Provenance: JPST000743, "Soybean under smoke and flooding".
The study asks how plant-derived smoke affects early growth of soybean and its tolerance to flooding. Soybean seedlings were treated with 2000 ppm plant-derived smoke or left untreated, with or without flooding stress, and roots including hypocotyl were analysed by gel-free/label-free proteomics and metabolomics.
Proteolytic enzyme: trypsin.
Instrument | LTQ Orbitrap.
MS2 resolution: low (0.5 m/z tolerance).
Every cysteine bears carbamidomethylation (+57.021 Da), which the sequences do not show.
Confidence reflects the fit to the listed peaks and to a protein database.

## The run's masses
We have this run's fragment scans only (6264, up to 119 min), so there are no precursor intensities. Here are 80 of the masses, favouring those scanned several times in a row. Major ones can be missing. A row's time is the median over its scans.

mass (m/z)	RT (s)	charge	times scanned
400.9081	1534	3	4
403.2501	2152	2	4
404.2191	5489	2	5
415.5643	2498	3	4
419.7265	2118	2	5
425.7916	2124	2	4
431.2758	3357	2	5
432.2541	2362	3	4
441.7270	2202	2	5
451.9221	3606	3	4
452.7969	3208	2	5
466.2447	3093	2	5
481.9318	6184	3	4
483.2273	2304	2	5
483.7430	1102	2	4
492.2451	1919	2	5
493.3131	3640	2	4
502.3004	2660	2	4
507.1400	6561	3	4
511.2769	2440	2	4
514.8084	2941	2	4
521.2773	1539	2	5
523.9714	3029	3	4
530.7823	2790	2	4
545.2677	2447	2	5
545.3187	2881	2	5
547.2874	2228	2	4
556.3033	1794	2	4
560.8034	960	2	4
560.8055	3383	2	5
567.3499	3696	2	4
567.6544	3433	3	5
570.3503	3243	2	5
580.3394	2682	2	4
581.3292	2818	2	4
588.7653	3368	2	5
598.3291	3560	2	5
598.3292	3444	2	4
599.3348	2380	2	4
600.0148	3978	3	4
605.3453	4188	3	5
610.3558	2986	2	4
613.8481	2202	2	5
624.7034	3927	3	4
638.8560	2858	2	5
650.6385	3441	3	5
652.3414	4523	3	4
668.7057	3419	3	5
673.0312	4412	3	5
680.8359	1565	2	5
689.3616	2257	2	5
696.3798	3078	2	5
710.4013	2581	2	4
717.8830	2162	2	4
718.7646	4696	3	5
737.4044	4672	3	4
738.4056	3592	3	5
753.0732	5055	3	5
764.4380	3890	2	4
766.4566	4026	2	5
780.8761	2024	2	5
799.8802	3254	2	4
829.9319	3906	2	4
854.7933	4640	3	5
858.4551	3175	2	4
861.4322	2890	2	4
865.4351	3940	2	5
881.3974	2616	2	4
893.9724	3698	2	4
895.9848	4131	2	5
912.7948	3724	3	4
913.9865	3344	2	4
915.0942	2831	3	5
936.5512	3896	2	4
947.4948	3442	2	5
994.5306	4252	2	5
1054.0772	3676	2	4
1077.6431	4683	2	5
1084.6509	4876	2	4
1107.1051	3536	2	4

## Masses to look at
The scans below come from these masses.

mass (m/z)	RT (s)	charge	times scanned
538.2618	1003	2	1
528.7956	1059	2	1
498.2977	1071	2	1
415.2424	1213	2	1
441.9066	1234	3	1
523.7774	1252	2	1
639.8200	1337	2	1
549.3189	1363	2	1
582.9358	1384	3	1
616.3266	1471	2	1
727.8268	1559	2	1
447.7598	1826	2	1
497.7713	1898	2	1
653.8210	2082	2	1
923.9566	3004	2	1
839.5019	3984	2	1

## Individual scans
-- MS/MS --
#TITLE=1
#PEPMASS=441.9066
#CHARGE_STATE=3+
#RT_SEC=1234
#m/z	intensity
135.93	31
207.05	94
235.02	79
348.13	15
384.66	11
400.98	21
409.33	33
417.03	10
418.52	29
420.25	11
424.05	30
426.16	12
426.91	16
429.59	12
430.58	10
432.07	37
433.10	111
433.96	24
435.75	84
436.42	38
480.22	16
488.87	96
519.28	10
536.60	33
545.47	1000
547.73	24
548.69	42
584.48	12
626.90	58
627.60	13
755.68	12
Fragment ions: 432.07 (y7²⁺), 488.87 (y8²⁺), 545.47 (y9²⁺), 626.90 (y10²⁺), 418.52 (y10³⁺), 235.02 (b2), 207.05 (a2), 135.93 (immonium Y)
Candidates, best first: {"AYLNTNKPQFK": "99%"}

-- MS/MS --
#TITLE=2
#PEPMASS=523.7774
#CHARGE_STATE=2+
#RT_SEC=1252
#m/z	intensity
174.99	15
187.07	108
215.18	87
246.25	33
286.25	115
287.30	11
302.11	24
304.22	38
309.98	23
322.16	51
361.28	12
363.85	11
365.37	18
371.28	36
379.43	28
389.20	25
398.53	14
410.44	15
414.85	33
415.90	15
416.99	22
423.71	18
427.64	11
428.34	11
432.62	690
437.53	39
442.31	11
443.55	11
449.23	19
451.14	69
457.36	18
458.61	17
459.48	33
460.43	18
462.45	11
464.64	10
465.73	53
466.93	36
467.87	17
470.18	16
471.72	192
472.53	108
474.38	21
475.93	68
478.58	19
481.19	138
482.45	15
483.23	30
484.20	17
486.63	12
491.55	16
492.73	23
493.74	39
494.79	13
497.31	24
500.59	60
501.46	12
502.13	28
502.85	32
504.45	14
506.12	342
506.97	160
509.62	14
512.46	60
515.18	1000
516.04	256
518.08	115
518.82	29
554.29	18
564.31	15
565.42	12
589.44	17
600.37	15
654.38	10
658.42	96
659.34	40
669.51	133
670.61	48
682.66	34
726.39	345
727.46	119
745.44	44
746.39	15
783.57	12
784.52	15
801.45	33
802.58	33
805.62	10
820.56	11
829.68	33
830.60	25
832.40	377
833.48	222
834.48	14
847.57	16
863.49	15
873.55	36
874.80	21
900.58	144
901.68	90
Fragment ions: 246.25 (y2), 474.38 (y4), 658.42 (y6), 745.44 (y7), 832.40 (y8), 215.18 (b2), 302.11 (b3), 389.20 (b4), 801.45 (b8), 371.28 (b4-H2O), 187.07 (a2), 515.18 (precursor-H2O²⁺), 659.34 (y6+i), 746.39 (y7+i), 833.48 (y8+i)
Candidates, best first: {"TLSSPSLDAR": "98%"}

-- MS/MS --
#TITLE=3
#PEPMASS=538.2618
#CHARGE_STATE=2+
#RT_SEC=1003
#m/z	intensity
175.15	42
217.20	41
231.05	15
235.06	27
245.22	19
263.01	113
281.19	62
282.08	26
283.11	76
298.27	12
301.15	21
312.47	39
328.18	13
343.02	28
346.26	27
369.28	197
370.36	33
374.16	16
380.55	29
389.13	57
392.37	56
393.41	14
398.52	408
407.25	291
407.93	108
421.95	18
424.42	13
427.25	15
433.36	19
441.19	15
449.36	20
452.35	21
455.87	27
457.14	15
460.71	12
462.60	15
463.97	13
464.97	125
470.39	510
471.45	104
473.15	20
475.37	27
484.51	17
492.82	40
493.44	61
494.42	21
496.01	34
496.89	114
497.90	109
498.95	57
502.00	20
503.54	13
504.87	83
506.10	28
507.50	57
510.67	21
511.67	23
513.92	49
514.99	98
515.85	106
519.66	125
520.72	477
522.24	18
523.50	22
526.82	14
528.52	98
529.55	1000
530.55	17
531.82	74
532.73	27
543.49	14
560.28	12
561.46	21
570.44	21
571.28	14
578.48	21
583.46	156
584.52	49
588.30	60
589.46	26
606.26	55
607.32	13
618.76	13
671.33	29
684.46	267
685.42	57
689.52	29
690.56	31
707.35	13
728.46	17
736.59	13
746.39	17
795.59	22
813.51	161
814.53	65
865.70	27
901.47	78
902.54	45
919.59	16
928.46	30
Fragment ions: 175.15 (y1), 369.28 (y3), 470.39 (y4), 583.46 (y5), 684.46 (y6), 813.51 (y7), 407.25 (y7²⁺), 928.46 (y8), 464.97 (y8²⁺), 606.26 (b5), 901.47 (b8), 452.35 (y4-H2O), 398.52 (y7-H2O²⁺), 588.30 (b5-H2O), 529.55 (precursor-H2O²⁺), 370.36 (y3+i), 471.45 (y4+i), 584.52 (y5+i), 589.46 (b5-H2O+i), 607.32 (b5+i), 685.42 (y6+i), 814.53 (y7+i), 902.54 (b8+i)
Candidates, best first: {"FDETLTGHR": "99%"}

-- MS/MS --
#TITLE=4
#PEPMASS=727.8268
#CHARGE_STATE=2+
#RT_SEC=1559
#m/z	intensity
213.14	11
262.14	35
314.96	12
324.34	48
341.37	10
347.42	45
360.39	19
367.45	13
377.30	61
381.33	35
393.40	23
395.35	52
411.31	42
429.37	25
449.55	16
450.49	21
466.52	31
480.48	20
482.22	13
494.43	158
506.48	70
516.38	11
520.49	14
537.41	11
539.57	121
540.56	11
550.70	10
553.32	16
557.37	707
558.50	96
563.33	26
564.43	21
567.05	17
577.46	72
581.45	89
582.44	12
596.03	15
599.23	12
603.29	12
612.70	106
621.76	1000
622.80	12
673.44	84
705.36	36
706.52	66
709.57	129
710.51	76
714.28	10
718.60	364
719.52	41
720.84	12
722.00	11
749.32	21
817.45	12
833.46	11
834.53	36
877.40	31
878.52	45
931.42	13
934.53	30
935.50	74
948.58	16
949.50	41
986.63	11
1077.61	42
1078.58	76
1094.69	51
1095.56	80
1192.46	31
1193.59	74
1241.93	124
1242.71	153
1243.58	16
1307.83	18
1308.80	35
Fragment ions: 262.14 (y2), 377.30 (y3), 506.48 (y4), 878.52 (y7), 1077.61 (y9), 539.57 (y9²⁺), 577.46 (b5), 834.53 (b7), 949.50 (b8), 1078.58 (b9), 1193.59 (b10), 1308.80 (b11), 709.57 (a6)
Candidates, best first: {"LTYAKCPDEDDK": "99%"}

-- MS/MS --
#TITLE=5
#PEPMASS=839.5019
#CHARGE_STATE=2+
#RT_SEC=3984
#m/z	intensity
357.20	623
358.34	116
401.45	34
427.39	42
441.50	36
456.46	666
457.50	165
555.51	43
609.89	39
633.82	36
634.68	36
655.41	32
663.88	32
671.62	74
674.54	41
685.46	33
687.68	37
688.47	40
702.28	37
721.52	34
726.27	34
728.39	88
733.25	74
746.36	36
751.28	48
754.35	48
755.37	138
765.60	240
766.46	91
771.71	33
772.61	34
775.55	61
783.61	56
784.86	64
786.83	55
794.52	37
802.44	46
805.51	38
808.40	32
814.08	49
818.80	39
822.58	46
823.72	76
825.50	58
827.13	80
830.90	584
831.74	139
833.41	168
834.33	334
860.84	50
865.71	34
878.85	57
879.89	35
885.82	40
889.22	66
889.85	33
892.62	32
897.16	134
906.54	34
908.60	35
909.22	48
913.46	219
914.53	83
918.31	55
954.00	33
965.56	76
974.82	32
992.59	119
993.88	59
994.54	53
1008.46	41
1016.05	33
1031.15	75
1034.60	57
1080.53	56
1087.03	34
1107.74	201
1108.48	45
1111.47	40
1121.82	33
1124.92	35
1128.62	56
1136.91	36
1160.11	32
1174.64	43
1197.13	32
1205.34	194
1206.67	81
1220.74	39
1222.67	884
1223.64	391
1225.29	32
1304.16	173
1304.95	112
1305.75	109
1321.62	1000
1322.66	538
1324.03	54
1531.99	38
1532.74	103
Fragment ions: 357.20 (y3), 456.46 (y4), 555.51 (y5), 765.60 (y7), 992.59 (y9), 1107.74 (y10), 1220.74 (y11), 913.46 (b8), 1222.67 (b11), 1321.62 (b12), 1531.99 (b14), 830.90 (precursor-H2O²⁺), 358.34 (y3+i), 457.50 (y4+i), 766.46 (y7+i), 914.53 (b8+i), 1223.64 (b11+i), 1322.66 (b12+i)
Candidates, best first: {"VNMILDNLPLVVPIK": "99%"}

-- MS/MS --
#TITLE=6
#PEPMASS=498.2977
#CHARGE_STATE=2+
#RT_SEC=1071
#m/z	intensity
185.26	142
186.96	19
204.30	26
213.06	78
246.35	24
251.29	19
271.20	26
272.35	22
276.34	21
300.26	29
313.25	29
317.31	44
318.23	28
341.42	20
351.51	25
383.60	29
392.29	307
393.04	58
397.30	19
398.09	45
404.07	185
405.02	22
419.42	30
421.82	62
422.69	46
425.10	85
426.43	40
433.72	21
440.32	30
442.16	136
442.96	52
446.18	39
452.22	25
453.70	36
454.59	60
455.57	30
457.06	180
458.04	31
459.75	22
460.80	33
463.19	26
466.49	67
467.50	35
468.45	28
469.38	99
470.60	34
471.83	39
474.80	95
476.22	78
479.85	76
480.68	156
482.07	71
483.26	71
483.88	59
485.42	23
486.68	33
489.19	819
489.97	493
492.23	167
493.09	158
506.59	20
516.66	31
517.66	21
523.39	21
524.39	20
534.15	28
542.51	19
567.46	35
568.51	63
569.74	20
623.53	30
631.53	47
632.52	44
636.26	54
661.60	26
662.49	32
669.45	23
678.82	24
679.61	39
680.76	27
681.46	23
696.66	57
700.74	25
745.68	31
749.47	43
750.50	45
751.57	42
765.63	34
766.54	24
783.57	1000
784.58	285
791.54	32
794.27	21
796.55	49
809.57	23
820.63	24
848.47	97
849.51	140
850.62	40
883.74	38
Fragment ions: 246.35 (y2), 317.31 (y3), 567.46 (y5), 783.57 (y7), 392.29 (y7²⁺), 442.16 (y8²⁺), 750.50 (b7), 849.51 (b8), 185.26 (a2), 489.19 (precursor-H2O²⁺), 784.58 (y7+i), 850.62 (b8+i)
Candidates, best first: {"LVSEIHAVK": "99%"}

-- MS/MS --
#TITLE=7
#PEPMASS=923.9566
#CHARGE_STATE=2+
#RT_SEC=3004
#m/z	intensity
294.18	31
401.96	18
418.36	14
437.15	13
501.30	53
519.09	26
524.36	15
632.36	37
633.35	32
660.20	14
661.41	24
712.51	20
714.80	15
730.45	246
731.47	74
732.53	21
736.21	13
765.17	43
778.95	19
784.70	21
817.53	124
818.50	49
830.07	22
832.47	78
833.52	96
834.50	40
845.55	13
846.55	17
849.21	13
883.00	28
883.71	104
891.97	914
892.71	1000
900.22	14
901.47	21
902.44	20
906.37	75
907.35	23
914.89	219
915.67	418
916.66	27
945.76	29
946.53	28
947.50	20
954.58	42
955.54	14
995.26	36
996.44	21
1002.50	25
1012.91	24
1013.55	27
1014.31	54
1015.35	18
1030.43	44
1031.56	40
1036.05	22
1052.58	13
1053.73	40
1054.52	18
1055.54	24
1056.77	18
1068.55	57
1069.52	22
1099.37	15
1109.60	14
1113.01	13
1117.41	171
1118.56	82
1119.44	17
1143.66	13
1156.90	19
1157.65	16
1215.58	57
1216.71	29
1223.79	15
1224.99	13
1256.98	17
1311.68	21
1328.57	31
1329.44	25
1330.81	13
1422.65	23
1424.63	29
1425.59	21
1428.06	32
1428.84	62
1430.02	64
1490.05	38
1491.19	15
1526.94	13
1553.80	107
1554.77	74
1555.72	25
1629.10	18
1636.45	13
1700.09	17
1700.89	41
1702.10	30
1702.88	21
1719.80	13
Fragment ions: 294.18 (y2), 730.45 (y6), 817.53 (y7), 954.58 (y8), 1068.55 (y9), 1215.58 (y10), 1328.57 (y11), 765.17 (y13²⁺), 519.09 (b4), 632.36 (b5), 1030.43 (b8), 1117.41 (b9), 1424.63 (b12), 1553.80 (b13), 1700.89 (b14), 501.30 (b4-H2O), 1013.55 (b8-NH3), 1002.50 (a8), 914.89 (precursor-H2O²⁺), 731.47 (y6+i), 818.50 (y7+i), 955.54 (y8+i), 1069.52 (y9+i), 1118.56 (b9+i), 1216.71 (y10+i), 1329.44 (y11+i), 1425.59 (b12+i), 1554.77 (b13+i)
Candidates, best first: {"[Acetyl]-M[Oxidation]ETVLFNHSPPLEFK": "99%"}

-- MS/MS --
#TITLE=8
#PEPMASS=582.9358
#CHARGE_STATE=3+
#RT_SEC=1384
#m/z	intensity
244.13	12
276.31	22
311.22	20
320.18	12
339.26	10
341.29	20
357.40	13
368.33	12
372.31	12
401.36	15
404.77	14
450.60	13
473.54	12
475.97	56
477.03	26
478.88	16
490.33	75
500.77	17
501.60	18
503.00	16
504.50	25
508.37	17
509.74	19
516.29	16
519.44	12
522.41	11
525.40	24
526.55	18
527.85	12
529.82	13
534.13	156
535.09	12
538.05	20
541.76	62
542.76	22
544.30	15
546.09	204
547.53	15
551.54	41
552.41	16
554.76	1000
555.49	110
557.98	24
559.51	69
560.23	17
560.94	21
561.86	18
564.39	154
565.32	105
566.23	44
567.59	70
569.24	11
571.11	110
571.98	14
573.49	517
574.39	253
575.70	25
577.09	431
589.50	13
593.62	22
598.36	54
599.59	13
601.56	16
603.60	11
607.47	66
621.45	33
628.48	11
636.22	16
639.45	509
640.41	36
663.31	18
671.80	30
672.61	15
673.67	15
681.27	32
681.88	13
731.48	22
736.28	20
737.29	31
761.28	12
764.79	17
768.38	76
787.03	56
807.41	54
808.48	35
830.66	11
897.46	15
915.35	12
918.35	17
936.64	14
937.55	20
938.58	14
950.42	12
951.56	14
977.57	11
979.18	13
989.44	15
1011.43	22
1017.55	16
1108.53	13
Fragment ions: 276.31 (y2), 681.27 (y5), 341.29 (y5²⁺), 768.38 (y6), 1011.43 (y8), 554.76 (y9²⁺), 639.45 (b6), 490.33 (b9²⁺), 607.47 (b11²⁺), 671.80 (b12²⁺), 787.03 (b14²⁺), 534.13 (y4 or b10²⁺), 546.09 (y9-H2O²⁺ or y9-NH3²⁺), 577.09 (precursor-H2O³⁺), 640.41 (b6+i)
Candidates, best first: {"HTETGIPNESFEETR": "99%"}

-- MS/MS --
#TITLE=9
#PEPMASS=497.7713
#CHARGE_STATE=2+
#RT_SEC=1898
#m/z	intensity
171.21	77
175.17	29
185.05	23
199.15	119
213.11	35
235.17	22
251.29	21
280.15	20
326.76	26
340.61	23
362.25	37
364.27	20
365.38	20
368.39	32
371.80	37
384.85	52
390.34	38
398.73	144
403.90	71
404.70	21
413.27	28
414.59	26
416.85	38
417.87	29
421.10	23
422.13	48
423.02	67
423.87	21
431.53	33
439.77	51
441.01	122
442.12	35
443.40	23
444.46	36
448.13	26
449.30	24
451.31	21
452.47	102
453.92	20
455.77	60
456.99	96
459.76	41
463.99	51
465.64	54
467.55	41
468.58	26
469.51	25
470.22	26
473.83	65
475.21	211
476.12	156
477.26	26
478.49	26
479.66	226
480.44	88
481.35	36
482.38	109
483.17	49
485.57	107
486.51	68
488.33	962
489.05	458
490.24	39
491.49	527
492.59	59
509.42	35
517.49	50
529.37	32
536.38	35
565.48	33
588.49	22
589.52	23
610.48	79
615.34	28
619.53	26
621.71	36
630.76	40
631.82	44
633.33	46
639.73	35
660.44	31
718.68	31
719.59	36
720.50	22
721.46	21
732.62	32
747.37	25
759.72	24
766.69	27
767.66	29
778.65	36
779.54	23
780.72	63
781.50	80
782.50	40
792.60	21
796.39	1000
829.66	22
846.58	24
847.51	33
Fragment ions: 362.25 (y3), 509.42 (y4), 610.48 (y5), 796.39 (y6), 398.73 (y6²⁺), 199.15 (b2), 633.33 (b5), 171.21 (a2), 488.33 (precursor-H2O²⁺)
Candidates, best first: {"VVWTFSQK": "99%"}

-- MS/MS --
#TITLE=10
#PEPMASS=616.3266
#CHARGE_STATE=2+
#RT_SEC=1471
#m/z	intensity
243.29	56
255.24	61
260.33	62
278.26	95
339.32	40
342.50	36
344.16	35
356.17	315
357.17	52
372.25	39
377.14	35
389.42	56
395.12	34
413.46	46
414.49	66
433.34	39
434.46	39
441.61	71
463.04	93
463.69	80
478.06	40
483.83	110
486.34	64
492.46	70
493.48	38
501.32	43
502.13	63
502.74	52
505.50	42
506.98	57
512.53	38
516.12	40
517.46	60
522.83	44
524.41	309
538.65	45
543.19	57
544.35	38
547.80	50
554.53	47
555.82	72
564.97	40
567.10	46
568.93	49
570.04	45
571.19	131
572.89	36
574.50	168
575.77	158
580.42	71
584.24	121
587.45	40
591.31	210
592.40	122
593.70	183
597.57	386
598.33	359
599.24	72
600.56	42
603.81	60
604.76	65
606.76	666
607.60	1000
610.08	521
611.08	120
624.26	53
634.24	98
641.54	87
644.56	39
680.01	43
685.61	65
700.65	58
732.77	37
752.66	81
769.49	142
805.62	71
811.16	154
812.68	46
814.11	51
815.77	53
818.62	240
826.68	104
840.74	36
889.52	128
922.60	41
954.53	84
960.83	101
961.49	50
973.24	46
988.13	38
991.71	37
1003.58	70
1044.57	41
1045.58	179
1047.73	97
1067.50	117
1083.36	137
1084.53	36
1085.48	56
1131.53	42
Fragment ions: 278.26 (y2), 591.31 (y5), 818.62 (y7), 889.52 (y8), 960.83 (y9), 1047.73 (y10), 524.41 (y10²⁺), 414.49 (b5), 641.54 (b7), 769.49 (b8), 826.68 (b9), 954.53 (b10), 574.50 (y5-NH3), 1067.50 (b11-H2O), 607.60 (precursor-H2O²⁺)
Candidates, best first: {"AISAANLQGQMK": "99%"}

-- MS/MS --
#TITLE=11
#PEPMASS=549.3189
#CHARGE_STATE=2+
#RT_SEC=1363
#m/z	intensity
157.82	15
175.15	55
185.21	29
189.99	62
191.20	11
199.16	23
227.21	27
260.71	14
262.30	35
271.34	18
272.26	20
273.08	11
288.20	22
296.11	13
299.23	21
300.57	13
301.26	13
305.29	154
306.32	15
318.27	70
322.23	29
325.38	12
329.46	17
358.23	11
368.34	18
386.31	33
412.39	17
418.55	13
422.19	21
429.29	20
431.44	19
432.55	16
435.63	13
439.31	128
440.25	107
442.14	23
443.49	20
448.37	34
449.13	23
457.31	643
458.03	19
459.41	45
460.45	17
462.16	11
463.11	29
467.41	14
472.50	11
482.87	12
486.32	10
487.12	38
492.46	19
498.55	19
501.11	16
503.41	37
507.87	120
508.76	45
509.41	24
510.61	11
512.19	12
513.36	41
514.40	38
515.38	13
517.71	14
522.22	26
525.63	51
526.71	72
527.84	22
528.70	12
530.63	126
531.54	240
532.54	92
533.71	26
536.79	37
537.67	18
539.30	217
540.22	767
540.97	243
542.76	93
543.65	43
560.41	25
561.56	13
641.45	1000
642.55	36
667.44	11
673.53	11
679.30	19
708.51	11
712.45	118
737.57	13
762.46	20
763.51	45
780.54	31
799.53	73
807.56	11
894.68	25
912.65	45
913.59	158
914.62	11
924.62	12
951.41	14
Fragment ions: 318.27 (y3), 641.45 (y6), 712.45 (y7), 799.53 (y8), 913.59 (y9), 185.21 (b2), 299.23 (b3), 386.31 (b4), 457.31 (b5), 780.54 (b8), 894.68 (b9), 439.31 (b5-H2O), 763.51 (b8-NH3), 540.22 (precursor-H2O²⁺), 642.55 (y6+i), 914.62 (y9+i)
Candidates, best first: {"LANSAPLINGK": "99%"}

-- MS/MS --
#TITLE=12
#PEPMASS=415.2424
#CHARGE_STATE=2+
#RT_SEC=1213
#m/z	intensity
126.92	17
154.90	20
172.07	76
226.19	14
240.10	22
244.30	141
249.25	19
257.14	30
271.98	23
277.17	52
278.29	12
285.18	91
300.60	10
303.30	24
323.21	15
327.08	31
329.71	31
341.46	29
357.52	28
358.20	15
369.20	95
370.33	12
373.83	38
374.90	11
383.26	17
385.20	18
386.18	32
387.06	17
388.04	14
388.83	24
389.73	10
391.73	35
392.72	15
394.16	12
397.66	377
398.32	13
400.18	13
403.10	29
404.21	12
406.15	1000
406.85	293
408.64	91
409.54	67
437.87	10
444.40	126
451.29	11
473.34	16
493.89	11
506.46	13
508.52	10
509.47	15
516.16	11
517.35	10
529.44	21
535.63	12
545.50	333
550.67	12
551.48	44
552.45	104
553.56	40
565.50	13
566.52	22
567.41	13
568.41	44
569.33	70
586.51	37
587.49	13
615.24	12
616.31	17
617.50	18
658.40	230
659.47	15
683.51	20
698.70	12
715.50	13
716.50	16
Fragment ions: 244.30 (y2), 444.40 (y4), 545.50 (y5), 658.40 (y6), 172.07 (b2), 285.18 (b3), 386.18 (b4), 586.51 (b6), 369.20 (b4-NH3), 568.41 (b6-H2O), 569.33 (b6-NH3), 257.14 (a3), 406.15 (precursor-H2O²⁺), 370.33 (b4-NH3+i), 587.49 (b6+i), 659.47 (y6+i)
Candidates, best first: {"GNLTSLPK": "90%"}

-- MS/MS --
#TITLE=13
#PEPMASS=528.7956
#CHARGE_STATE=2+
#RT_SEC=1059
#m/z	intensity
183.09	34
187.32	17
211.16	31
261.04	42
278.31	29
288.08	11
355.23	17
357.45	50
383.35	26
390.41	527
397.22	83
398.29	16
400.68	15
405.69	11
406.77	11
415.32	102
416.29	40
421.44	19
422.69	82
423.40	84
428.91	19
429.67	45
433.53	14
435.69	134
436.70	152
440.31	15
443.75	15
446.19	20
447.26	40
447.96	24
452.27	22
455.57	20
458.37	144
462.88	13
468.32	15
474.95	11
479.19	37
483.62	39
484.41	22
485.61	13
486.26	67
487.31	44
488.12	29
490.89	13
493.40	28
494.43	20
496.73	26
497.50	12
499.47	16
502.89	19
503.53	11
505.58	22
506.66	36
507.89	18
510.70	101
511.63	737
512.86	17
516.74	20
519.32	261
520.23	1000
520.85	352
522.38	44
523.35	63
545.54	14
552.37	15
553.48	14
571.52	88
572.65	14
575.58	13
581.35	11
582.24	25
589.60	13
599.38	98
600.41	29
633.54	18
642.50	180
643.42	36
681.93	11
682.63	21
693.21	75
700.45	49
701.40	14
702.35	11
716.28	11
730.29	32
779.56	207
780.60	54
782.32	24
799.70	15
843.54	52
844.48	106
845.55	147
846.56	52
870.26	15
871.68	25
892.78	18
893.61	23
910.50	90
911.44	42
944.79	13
Fragment ions: 357.45 (y3), 458.37 (y4), 571.52 (y5), 642.50 (y6), 779.56 (y7), 390.41 (y7²⁺), 278.31 (b2), 415.32 (b3), 486.26 (b4), 599.38 (b5), 700.45 (b6), 910.50 (b8), 397.22 (b3-H2O), 582.24 (b5-NH3), 520.23 (precursor-H2O²⁺), 416.29 (b3+i), 572.65 (y5+i), 600.41 (b5+i), 643.42 (y6+i), 701.40 (b6+i), 780.60 (y7+i), 911.44 (b8+i)
Candidates, best first: {"YNHAITPLK": "99%"}

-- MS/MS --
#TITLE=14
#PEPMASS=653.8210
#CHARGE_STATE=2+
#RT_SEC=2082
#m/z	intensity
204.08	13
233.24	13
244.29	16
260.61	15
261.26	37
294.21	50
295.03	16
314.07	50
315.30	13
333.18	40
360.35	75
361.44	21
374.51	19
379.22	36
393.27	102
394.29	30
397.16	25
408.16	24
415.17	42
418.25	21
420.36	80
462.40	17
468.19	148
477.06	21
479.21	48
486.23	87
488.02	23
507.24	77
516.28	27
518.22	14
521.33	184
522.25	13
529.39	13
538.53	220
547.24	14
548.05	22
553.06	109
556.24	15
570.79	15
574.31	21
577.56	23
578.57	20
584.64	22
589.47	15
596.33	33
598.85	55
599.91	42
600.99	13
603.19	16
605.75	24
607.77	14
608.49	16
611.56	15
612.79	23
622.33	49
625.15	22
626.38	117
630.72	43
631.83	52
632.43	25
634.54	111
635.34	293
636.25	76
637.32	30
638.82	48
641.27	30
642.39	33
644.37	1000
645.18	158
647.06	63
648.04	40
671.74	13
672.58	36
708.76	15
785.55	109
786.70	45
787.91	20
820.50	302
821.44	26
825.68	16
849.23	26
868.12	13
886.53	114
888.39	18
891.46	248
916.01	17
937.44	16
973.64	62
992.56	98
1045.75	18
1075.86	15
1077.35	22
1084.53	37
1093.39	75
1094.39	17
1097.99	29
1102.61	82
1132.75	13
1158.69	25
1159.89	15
Fragment ions: 333.18 (y3), 420.36 (y4), 521.33 (y5), 634.54 (y6), 820.50 (y7), 891.46 (y8), 992.56 (y9), 314.07 (b3), 415.17 (b4), 486.23 (b5), 672.58 (b6), 785.55 (b7), 886.53 (b8), 973.64 (b9), 1102.61 (b10), 538.53 (y10-H2O²⁺), 397.16 (b4-H2O), 468.19 (b5-H2O), 1084.53 (b10-H2O), 644.37 (precursor-H2O²⁺), 522.25 (y5+i), 786.70 (b7+i), 821.44 (y7+i)
Candidates, best first: {"DPTTAWLTSEGK isolated at M+1": "75%", "DPTTAWITSEGK isolated at M+1": "25%"}
I/L variants: identical fragment masses.

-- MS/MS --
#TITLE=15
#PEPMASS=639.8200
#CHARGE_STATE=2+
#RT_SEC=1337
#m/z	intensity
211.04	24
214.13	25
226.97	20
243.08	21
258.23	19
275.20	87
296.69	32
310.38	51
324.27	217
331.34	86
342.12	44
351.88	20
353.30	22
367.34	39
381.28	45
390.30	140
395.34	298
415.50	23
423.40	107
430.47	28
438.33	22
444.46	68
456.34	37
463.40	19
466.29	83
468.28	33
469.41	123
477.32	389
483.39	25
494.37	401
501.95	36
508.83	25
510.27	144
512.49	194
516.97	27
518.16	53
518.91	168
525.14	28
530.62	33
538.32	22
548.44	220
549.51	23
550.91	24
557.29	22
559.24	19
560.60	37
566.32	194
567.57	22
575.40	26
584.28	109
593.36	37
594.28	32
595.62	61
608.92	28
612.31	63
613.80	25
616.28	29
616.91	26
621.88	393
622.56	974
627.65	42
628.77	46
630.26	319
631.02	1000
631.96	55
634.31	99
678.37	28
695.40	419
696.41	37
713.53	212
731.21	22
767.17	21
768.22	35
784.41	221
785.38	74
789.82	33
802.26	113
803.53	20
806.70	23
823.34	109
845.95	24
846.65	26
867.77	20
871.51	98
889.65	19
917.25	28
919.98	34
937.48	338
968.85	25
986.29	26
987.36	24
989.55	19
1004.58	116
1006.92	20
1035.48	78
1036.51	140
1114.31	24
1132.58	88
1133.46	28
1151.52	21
Fragment ions: 275.20 (y2), 390.30 (y3), 477.32 (y4), 548.44 (y5), 695.40 (y6), 823.34 (y7), 937.48 (y8), 469.41 (y8²⁺), 1036.51 (y9), 518.91 (y9²⁺), 243.08 (b2), 342.12 (b3), 456.34 (b4), 584.28 (b5), 802.26 (b7), 1004.58 (b9), 1132.58 (b10), 258.23 (y2-NH3), 678.37 (y6-NH3), 324.27 (b3-H2O), 438.33 (b4-H2O), 566.32 (b5-H2O), 713.53 (b6-H2O), 784.41 (b7-H2O), 871.51 (b8-H2O), 631.02 (precursor-H2O²⁺), 549.51 (y5+i), 696.41 (y6+i), 1133.46 (b10+i)
Candidates, best first: {"EIVNQFASDQK": "99%"}

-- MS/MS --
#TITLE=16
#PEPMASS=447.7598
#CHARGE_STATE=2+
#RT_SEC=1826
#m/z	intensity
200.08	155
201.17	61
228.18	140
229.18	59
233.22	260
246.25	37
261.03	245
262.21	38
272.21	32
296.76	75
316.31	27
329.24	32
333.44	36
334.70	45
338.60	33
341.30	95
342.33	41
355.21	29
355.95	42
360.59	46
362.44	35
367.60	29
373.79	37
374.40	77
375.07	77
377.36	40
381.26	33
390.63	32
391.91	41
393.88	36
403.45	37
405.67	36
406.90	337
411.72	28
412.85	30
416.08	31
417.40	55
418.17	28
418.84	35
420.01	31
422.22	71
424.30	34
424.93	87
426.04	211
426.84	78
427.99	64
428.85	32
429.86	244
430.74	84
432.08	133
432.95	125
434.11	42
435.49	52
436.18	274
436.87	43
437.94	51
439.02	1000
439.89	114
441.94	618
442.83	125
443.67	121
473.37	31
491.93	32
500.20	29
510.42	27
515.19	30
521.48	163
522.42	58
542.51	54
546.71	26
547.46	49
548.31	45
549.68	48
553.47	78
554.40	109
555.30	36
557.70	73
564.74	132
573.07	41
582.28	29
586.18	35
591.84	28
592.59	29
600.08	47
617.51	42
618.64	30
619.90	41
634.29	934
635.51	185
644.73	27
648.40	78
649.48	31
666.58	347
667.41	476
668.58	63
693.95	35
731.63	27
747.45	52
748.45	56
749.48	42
Fragment ions: 422.22 (y3), 634.29 (y5), 747.45 (y6), 261.03 (b2), 748.45 (b6), 233.22 (a2), 439.02 (precursor-H2O²⁺)
Candidates, best first: {"FLLVM[Oxidation]QK": "75%", "another sequence or form": "25%"}

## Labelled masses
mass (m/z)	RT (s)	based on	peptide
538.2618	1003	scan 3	FDETLTGHR
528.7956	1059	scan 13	YNHAITPLK
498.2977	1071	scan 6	LVSEIHAVK
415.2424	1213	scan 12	GNLTSLPK
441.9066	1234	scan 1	AYLNTNKPQFK
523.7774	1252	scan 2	TLSSPSLDAR
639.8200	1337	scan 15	EIVNQFASDQK
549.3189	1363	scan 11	LANSAPLINGK
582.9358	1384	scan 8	HTETGIPNESFEETR
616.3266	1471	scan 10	AISAANLQGQMK
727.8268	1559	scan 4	LTYAKCPDEDDK
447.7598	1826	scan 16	FLLVM[Oxidation]QK (uncertain)
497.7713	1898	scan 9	VVWTFSQK
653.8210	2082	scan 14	DPTTAWLTSEGK isolated at M+1 (I or L uncertain)
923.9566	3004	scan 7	[Acetyl]-M[Oxidation]ETVLFNHSPPLEFK
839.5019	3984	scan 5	VNMILDNLPLVVPIK